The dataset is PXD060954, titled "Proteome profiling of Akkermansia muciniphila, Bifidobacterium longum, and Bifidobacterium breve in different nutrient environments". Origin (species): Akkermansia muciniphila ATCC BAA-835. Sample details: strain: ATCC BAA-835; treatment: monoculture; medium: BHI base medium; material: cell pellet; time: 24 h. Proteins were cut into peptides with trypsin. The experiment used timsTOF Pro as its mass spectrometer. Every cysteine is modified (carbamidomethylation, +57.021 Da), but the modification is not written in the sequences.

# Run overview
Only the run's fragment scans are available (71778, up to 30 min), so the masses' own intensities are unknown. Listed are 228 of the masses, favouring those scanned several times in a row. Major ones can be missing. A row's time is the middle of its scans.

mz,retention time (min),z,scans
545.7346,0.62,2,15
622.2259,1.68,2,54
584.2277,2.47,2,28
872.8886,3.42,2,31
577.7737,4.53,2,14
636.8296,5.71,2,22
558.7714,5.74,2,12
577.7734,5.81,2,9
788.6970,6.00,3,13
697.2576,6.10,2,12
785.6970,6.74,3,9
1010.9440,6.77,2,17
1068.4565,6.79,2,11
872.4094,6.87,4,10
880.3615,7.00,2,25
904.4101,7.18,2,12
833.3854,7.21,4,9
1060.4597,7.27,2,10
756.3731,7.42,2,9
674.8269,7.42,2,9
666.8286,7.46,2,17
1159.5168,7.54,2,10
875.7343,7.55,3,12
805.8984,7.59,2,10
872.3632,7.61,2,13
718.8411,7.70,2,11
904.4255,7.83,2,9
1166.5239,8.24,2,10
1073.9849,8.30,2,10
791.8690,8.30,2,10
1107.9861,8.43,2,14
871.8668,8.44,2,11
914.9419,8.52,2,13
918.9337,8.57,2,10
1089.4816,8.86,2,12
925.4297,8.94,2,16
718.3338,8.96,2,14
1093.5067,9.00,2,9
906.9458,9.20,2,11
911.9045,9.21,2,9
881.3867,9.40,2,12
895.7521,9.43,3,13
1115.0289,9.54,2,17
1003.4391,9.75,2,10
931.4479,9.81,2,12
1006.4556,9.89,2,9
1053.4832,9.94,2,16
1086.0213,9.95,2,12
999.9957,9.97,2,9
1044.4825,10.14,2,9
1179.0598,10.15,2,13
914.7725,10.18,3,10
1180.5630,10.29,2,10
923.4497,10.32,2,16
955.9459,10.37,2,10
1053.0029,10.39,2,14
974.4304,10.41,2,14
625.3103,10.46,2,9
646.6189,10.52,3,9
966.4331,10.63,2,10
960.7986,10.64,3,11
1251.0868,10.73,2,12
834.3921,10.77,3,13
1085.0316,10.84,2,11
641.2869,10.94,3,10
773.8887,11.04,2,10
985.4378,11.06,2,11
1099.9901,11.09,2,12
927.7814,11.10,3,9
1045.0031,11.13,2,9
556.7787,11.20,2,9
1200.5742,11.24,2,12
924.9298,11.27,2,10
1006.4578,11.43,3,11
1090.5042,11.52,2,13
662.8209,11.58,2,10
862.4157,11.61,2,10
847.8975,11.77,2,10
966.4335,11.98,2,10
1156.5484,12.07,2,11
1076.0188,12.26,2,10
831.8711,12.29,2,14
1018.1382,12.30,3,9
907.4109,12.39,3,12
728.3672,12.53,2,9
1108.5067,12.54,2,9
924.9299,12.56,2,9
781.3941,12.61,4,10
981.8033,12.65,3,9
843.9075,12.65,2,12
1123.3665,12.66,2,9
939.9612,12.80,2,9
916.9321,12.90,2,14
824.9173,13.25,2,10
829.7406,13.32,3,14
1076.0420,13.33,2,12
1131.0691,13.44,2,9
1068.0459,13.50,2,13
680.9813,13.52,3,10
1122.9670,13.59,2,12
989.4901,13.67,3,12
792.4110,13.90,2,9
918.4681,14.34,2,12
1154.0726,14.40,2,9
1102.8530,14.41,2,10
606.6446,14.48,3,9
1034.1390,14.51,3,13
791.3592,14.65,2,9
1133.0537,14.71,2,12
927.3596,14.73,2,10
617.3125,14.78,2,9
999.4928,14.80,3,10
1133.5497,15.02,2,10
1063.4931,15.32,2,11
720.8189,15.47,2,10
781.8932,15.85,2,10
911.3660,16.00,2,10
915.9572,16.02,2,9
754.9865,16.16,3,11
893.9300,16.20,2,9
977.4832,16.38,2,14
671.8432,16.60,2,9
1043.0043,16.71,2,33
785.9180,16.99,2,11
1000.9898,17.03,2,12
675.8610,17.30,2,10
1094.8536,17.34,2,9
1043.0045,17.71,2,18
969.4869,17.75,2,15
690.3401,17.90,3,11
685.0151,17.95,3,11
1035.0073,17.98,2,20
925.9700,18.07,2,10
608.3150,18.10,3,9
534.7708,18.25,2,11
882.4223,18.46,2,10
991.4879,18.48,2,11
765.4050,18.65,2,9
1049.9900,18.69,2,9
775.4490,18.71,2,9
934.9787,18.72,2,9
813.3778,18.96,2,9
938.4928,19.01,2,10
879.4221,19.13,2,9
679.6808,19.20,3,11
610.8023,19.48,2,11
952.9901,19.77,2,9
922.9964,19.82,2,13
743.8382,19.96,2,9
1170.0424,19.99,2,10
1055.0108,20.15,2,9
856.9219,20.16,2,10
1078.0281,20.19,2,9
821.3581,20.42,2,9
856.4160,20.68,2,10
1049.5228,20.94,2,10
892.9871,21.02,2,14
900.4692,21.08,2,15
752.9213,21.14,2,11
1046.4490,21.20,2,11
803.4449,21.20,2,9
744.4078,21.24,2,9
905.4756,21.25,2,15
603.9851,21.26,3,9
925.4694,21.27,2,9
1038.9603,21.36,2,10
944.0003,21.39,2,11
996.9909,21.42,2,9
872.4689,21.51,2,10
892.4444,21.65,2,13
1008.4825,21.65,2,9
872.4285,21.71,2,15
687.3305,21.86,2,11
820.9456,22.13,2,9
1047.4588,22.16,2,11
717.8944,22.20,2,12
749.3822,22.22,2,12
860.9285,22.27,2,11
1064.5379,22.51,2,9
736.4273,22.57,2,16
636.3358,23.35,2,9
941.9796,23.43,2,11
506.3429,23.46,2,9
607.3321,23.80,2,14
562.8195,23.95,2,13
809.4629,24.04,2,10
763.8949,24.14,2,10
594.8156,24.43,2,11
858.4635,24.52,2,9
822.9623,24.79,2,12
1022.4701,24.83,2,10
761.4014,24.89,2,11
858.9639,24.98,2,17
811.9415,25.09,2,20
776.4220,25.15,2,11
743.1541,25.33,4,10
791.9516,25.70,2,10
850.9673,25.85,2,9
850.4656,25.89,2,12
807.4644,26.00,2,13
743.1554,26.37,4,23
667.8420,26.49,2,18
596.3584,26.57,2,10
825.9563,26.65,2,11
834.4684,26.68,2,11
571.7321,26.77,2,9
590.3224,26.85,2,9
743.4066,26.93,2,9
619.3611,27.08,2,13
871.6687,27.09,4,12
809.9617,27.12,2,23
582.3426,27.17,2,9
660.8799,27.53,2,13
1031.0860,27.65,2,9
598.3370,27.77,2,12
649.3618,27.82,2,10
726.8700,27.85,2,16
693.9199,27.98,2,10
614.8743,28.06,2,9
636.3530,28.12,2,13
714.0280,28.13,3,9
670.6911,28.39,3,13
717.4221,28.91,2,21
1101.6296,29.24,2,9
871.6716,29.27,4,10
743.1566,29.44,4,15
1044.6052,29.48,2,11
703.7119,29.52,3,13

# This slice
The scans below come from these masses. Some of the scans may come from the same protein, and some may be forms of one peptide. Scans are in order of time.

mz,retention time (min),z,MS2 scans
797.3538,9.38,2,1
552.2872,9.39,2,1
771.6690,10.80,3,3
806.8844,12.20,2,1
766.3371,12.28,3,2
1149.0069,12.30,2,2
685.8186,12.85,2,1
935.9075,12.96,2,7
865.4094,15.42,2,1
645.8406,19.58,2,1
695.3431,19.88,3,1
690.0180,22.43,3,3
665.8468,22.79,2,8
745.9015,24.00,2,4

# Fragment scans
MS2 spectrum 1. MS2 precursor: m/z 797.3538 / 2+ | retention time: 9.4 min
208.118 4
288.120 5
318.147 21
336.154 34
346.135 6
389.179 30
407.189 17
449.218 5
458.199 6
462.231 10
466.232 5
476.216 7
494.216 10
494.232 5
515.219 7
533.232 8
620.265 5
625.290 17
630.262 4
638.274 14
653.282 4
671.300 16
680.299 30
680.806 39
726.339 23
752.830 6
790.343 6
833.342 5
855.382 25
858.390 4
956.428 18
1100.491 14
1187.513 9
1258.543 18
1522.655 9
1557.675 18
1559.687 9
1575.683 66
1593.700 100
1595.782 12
Plausible peptides:
- AYTASGSTETYTDAR (firm)
Source protein: YD repeat protein (Amuc_0735, B2UQ36)
Fragment annotation: 462.231 y4+ | 625.290 y5+ | 726.339 y6+ | 855.382 y7+ | 956.428 y8+ | 1100.491 y10+ | 1187.513 y11+ | 1258.543 y12+ | 680.299 y13++ | 1522.655 y14+ | 336.154 b3+ | 407.189 b4+ | 638.274 b7+ | 671.300 y13-H2O++ | 752.830 y14-H2O++ | 318.147 b3-H2O+ | 389.179 b4-H2O+ | 476.216 b5-H2O+ | 533.232 b6-H2O+ | 620.265 b7-H2O+ | 1593.700 parent+ | 288.120 int(TDA) | 680.806 y13++ isotope

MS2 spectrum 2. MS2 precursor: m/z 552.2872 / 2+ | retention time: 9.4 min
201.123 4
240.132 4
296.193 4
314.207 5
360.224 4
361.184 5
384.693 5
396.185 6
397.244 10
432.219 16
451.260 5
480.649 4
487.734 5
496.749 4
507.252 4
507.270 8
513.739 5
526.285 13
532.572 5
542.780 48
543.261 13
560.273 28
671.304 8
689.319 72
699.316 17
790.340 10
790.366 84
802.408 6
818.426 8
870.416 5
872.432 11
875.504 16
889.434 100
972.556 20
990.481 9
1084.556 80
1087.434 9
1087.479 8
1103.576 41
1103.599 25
Plausible peptides:
- LTVTEQAEGR (firm)
Source protein: YD repeat protein (Amuc_0735, B2UQ36)
Fragment annotation: 361.184 y3+ | 432.219 y4+ | 560.273 y5+ | 689.319 y6+ | 790.366 y7+ | 889.434 y8+ | 990.481 y9+ | 314.207 b3+ | 872.432 b8+ | 671.304 y6-H2O+ | 296.193 b3-H2O+ | 397.244 b4-H2O+ | 526.285 b5-H2O+ | 201.123 int(TV)

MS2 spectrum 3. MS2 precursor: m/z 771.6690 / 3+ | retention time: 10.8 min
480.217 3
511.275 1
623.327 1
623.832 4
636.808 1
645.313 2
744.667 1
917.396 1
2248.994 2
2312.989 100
Plausible peptides:
- DNHLM(ox)TDGNTEHLQECINR (tentative)
Source protein: Probable nicotinate-nucleotide pyrophosphorylase [carboxylating] (Amuc_1263, B2URK3), if the peptide is right
Fragment annotation: 917.396 y15++ | 480.217 b4+ | 2312.989 parent+

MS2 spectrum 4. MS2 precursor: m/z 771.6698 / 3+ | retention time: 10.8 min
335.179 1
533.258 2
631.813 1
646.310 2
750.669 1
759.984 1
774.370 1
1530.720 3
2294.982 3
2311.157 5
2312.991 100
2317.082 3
Plausible peptides:
- DNHLM(ox)TDGNTEHLQECINR (tentative)
Source protein: Probable nicotinate-nucleotide pyrophosphorylase [carboxylating] (Amuc_1263, B2URK3), if the peptide is right
Fragment annotation: 2312.991 parent+

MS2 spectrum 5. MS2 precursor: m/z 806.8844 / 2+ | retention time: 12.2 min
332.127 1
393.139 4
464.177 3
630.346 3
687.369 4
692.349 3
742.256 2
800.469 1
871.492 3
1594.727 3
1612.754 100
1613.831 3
Plausible peptides:
- NDYAYDALGRPTEK (firm)
Source protein: YD repeat protein (Amuc_0735, B2UQ36)
Fragment annotation: 630.346 y5+ | 687.369 y6+ | 800.469 y7+ | 871.492 y8+ | 692.349 y12++ | 393.139 b3+ | 464.177 b4+ | 742.256 b6+ | 1612.754 parent+

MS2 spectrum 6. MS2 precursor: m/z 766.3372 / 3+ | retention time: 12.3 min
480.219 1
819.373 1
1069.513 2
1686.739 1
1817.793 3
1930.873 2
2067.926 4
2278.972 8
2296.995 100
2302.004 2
Plausible peptides:
- DNHLMTDGNTEHLQECINR (good)
Source protein: Probable nicotinate-nucleotide pyrophosphorylase [carboxylating] (Amuc_1263, B2URK3)
Fragment annotation: 819.373 y6+ | 1069.513 y8+ | 1686.739 y14+ | 1817.793 y15+ | 1930.873 y16+ | 2067.926 y17+ | 480.219 b4+ | 2296.995 parent+

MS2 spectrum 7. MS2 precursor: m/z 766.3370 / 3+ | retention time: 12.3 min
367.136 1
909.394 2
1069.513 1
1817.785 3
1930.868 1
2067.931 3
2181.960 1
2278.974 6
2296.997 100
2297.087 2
The same precursor as scan 6 and at about the same time. The peaks in common include that scan's y8+, y15+, y16+ and y17+.
Plausible peptides:
- DNHLMTDGNTEHLQECINR (good)
Source protein: Probable nicotinate-nucleotide pyrophosphorylase [carboxylating] (Amuc_1263, B2URK3)
Fragment annotation: 1069.513 y8+ | 1817.785 y15+ | 909.394 y15++ | 1930.868 y16+ | 2067.931 y17+ | 2181.960 y18+ | 367.136 b3+ | 2296.997 parent+

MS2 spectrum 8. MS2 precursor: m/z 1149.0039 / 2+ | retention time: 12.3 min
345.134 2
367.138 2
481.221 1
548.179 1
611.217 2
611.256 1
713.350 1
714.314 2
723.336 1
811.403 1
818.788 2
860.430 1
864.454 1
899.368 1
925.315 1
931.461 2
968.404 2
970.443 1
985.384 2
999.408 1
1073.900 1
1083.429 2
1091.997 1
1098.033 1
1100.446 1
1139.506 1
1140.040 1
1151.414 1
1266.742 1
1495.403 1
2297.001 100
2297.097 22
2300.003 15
Plausible peptides:
- DNHLMTDGNTEHLQECINR (tentative)
Source protein: Probable nicotinate-nucleotide pyrophosphorylase [carboxylating] (Amuc_1263, B2URK3), if the peptide is right
Fragment annotation: 367.138 b3+ | 611.256 b5+ | 2297.001 parent+

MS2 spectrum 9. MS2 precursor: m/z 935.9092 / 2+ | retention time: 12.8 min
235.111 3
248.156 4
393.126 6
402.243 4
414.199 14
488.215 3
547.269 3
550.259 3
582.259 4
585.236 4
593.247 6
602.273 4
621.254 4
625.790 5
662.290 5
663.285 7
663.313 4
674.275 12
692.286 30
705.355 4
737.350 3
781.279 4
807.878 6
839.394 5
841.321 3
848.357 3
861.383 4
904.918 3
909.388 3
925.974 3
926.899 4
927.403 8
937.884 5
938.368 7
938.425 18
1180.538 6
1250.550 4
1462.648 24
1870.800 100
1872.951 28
Plausible peptides:
- EEGASFAPAYDADGNQTK (tentative)
Source protein: YD repeat protein (Amuc_0735, B2UQ36), if the peptide is right
Fragment annotation: 248.156 y2+ | 1250.550 y12+ | 625.790 y12++ | 621.254 b6+ | 692.286 b7+ | 674.275 b7-H2O+ | 926.899 parent-H2O++ | 927.403 parent-NH3++ | 1870.800 parent+

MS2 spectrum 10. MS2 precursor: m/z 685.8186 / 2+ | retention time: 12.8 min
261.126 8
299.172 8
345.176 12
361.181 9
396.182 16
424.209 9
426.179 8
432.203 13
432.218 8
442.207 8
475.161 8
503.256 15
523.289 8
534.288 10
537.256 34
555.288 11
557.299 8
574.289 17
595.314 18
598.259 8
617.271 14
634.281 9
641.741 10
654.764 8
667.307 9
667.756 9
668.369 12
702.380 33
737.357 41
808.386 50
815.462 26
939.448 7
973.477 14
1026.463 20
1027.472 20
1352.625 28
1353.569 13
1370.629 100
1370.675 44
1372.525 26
Plausible peptides:
- TGSVSMAYAAAEGR (firm)
Source protein: YD repeat protein (Amuc_0735, B2UQ36)
Fragment annotation: 361.181 y3+ | 432.218 y4+ | 503.256 y5+ | 574.289 y6+ | 737.357 y7+ | 808.386 y8+ | 939.448 y9+ | 1026.463 y10+ | 345.176 b4+ | 432.203 b5+ | 634.281 b7+ | 396.182 y8-NH3++ | 1370.629 parent+ | 1027.472 y10+ isotope

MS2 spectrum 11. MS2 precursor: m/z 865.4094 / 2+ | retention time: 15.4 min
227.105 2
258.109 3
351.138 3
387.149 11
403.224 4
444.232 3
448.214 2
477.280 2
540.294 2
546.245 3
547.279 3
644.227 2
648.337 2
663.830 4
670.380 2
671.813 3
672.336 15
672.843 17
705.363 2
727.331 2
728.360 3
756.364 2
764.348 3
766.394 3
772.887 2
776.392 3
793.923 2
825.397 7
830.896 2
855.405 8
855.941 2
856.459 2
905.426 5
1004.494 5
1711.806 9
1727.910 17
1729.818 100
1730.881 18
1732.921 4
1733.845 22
Plausible peptides:
- AEGEPELVEQTVTDGR (firm)
Source protein: YD repeat protein (Amuc_0735, B2UQ36)
Fragment annotation: 448.214 y4+ | 547.279 y5+ | 648.337 y6+ | 776.392 y7+ | 905.426 y8+ | 1004.494 y9+ | 672.336 y12++ | 258.109 b3+ | 387.149 b4+ | 825.397 b8+ | 663.830 y12-NH3++ | 728.360 y13-NH3++ | 756.364 y14-H2O++ | 1729.818 parent+ | 672.843 y12++ isotope

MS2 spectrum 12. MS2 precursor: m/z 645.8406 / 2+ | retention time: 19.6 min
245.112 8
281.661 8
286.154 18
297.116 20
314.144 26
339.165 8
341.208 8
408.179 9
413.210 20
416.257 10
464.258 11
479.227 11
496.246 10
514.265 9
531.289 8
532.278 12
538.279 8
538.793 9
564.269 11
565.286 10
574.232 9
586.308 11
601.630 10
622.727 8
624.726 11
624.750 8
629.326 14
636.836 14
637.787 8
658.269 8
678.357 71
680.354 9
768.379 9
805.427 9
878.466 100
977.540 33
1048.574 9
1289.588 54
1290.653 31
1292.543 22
Plausible peptides:
- GNAAVTVFDIAGR (firm)
Source protein: YD repeat protein (Amuc_0735, B2UQ36)
Fragment annotation: 416.257 y4+ | 531.289 y5+ | 678.357 y6+ | 878.466 y8+ | 977.540 y9+ | 1048.574 y10+ | 314.144 b4+ | 413.210 b5+ | 514.265 b6+ | 286.154 y3-NH3+ | 297.116 b4-NH3+ | 496.246 b6-H2O+ | 636.836 parent-H2O++

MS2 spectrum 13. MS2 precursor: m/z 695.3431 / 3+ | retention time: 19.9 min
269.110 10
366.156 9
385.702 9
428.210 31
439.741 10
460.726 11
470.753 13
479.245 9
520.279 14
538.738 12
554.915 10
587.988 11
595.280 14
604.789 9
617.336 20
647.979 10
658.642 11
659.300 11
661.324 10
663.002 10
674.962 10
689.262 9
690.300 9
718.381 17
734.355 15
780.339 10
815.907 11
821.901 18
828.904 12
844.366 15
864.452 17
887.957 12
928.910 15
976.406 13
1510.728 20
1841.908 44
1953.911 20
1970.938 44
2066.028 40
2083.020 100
Plausible peptides:
- LEGVDHILLDNM(ox)TPEMLK (good)
Source protein: Probable nicotinate-nucleotide pyrophosphorylase [carboxylating] (Amuc_1263, B2URK3)
Fragment annotation: 520.279 y4+ | 617.336 y5+ | 718.381 y6+ | 1841.908 y16+ | 1970.938 y17+ | 734.355 b13++ | 538.738 y9-H2O++ | 595.280 y10-H2O++ | 1953.911 y17-NH3+

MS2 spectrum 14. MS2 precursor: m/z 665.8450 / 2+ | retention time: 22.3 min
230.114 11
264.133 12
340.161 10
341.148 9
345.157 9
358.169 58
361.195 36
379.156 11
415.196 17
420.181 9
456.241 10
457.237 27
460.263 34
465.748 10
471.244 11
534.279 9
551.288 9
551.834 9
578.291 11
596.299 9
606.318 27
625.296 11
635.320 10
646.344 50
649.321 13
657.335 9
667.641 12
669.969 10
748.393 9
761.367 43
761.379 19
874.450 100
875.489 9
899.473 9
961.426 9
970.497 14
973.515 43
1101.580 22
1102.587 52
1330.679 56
Plausible peptides:
- TQQVLDWVWR (firm)
Source protein: Probable dual-specificity RNA methyltransferase RlmN (rlmN, B2UNF2)
Fragment annotation: 361.195 y2+ | 460.263 y3+ | 646.344 y4+ | 761.367 y5+ | 874.450 y6+ | 973.515 y7+ | 1101.580 y8+ | 551.288 y8++ | 230.114 b2+ | 358.169 b3+ | 457.237 b4+ | 970.497 b8+ | 606.318 y9-H2O++ | 340.161 b3-H2O+ | 341.148 b3-NH3+ | 657.335 parent-NH3++ | 1330.679 parent+ | 415.196 int(LDW) | 456.241 int(QVLD)

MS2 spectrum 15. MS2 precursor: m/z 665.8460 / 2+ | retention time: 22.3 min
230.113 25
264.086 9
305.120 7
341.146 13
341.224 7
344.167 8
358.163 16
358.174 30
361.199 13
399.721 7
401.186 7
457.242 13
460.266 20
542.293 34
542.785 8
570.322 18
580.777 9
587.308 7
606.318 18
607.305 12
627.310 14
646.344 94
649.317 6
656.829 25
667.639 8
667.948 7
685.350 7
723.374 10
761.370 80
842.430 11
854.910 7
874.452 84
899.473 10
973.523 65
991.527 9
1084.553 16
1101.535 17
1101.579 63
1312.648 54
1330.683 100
The same precursor as scan 14 and at about the same time. The peaks in common include that scan's b4+, y2+, y3+, y4+, y5+, y6+, y7+ and y8+.
Plausible peptides:
- TQQVLDWVWR (firm)
Source protein: Probable dual-specificity RNA methyltransferase RlmN (rlmN, B2UNF2)
Fragment annotation: 361.199 y2+ | 460.266 y3+ | 646.344 y4+ | 761.370 y5+ | 874.452 y6+ | 973.523 y7+ | 1101.579 y8+ | 230.113 b2+ | 358.174 b3+ | 457.242 b4+ | 570.322 b5+ | 685.350 b6+ | 344.167 y2-NH3+ | 1084.553 y8-NH3+ | 542.293 y8-H2O++ | 542.785 y8-NH3++ | 606.318 y9-H2O++ | 341.146 b3-NH3+ | 1330.683 parent+

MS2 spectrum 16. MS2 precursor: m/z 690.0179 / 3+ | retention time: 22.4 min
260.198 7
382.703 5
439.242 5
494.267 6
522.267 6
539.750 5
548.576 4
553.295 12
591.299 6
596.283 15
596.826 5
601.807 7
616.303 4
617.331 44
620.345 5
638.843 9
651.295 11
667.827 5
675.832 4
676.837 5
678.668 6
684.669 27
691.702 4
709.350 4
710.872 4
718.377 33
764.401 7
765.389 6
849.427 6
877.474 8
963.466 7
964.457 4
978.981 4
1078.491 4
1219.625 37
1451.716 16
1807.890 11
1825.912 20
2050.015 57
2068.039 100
Compared with scan 13, this peptide measures about 15.98 Da lighter. The peaks in common include that scan's y5+ and y6+. Shifted by that mass: that scan's y16+ to 1825.912.
Plausible peptides:
- LEGVDHILLDNMTPEMLK (firm)
Source protein: Probable nicotinate-nucleotide pyrophosphorylase [carboxylating] (Amuc_1263, B2URK3)
Fragment annotation: 260.198 y2+ | 617.331 y5+ | 718.377 y6+ | 849.427 y7+ | 963.466 y8+ | 1078.491 y9+ | 539.750 y9++ | 596.283 y10++ | 1825.912 y16+ | 764.401 b7+ | 382.703 b7++ | 877.474 b8+ | 439.242 b8++ | 553.295 b10++ | 1219.625 b11+ | 675.832 b12++ | 1451.716 b13+ | 1807.890 y16-H2O+ | 601.807 b11-NH3++ | 2068.039 parent+

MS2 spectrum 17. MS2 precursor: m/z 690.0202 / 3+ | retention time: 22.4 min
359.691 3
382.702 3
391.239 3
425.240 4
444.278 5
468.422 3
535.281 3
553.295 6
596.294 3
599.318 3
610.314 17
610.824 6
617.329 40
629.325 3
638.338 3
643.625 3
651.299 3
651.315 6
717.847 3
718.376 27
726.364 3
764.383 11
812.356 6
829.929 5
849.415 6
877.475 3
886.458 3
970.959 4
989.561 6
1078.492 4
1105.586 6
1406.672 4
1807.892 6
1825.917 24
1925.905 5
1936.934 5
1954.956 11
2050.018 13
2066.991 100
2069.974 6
The same precursor as scan 16 and at about the same time. Recurring here: that scan's b8+, b10++, y5+, y6+, y7+, y9+, y10++ and y16+.
Plausible peptides:
- LEGVDHILLDNMTPEMLK (firm)
Source protein: Probable nicotinate-nucleotide pyrophosphorylase [carboxylating] (Amuc_1263, B2URK3)
Fragment annotation: 391.239 y3+ | 617.329 y5+ | 718.376 y6+ | 359.691 y6++ | 849.415 y7+ | 1078.492 y9+ | 596.294 y10++ | 1825.917 y16+ | 1954.956 y17+ | 651.315 b6+ | 764.383 b7+ | 382.702 b7++ | 877.475 b8+ | 1105.586 b10+ | 553.295 b10++ | 610.314 b11++ | 726.364 b13++ | 599.318 y5-H2O+ | 1807.892 y16-H2O+ | 1936.934 y17-H2O+ | 717.847 b13-NH3++

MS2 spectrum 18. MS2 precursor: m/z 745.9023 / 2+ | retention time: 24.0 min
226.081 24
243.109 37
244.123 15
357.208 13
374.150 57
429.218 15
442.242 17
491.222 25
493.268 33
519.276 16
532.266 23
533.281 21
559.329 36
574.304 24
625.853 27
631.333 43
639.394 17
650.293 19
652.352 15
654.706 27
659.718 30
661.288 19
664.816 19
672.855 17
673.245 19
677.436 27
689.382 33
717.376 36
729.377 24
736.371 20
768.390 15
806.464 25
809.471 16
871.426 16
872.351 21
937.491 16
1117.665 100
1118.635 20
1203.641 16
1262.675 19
Plausible peptides:
- NQMPTLEYILIR (good)
Source protein: Probable dual-specificity RNA methyltransferase RlmN (rlmN, B2UNF2)
Fragment annotation: 677.436 y5+ | 806.464 y6+ | 1117.665 y9+ | 559.329 y9++ | 243.109 b2+ | 374.150 b3+ | 226.081 b2-NH3+

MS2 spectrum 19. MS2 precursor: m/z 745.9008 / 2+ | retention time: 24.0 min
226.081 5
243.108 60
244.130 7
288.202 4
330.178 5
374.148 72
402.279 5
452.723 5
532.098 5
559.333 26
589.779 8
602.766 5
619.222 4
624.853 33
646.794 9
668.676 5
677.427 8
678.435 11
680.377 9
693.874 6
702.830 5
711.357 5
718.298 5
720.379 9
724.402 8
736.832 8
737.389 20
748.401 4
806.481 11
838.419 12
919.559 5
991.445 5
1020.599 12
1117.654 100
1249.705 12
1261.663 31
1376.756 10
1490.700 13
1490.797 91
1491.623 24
Same precursor as scan 18 and at about the same time. The peaks in common include that scan's b2+, b3+, y5+, y6+, y9+ and y9++.
Plausible peptides:
- NQMPTLEYILIR (firm)
Source protein: Probable dual-specificity RNA methyltransferase RlmN (rlmN, B2UNF2)
Fragment annotation: 288.202 y2+ | 677.427 y5+ | 806.481 y6+ | 919.559 y7+ | 1020.599 y8+ | 1117.654 y9+ | 559.333 y9++ | 624.853 y10++ | 1376.756 y11+ | 243.108 b2+ | 374.148 b3+ | 226.081 b2-NH3+ | 737.389 parent-NH3++ | 1490.797 parent+

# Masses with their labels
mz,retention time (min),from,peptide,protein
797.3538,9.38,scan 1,AYTASGSTETYTDAR,YD repeat protein (B2UQ36)
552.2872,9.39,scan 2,LTVTEQAEGR,YD repeat protein (B2UQ36)
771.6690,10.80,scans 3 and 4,DNHLM(ox)TDGNTEHLQECINR (uncertain),"Probable nicotinate-nucleotide pyrophosphorylase [carboxylating] (B2URK3), if the peptide is right"
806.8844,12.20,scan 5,NDYAYDALGRPTEK,YD repeat protein (B2UQ36)
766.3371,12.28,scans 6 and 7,DNHLMTDGNTEHLQECINR,Probable nicotinate-nucleotide pyrophosphorylase [carboxylating] (B2URK3)
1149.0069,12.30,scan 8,DNHLMTDGNTEHLQECINR (uncertain),"Probable nicotinate-nucleotide pyrophosphorylase [carboxylating] (B2URK3), if the peptide is right"
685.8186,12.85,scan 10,TGSVSMAYAAAEGR,YD repeat protein (B2UQ36)
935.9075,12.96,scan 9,EEGASFAPAYDADGNQTK (uncertain),"YD repeat protein (B2UQ36), if the peptide is right"
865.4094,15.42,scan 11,AEGEPELVEQTVTDGR,YD repeat protein (B2UQ36)
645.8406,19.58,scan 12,GNAAVTVFDIAGR,YD repeat protein (B2UQ36)
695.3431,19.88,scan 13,LEGVDHILLDNM(ox)TPEMLK,Probable nicotinate-nucleotide pyrophosphorylase [carboxylating] (B2URK3)
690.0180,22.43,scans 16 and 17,LEGVDHILLDNMTPEMLK,Probable nicotinate-nucleotide pyrophosphorylase [carboxylating] (B2URK3)
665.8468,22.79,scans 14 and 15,TQQVLDWVWR,rlmN
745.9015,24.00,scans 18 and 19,NQMPTLEYILIR,rlmN

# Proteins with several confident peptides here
- Scans 1, 2, 5, 10, 11 and 12: 6 peptides of YD repeat protein (Amuc_0735, B2UQ36). These scans cover residues 340-353, 479-488, 951-966, 1142-1169 and 1473-1486 of its 1938 residues. Scan 9 may belong here too.
- Scans 6, 7, 13, 16 and 17: 2 peptides of Probable nicotinate-nucleotide pyrophosphorylase [carboxylating] (Amuc_1263, B2URK3). These scans cover residues 169-187 and 213-230 of its 287 residues. Scans 3, 4 and 8 may belong here too.
- Scans 14, 15, 18 and 19: 2 peptides of Probable dual-specificity RNA methyltransferase RlmN (rlmN, B2UNF2). These scans cover residues 29-38 and 259-270 of its 359 residues.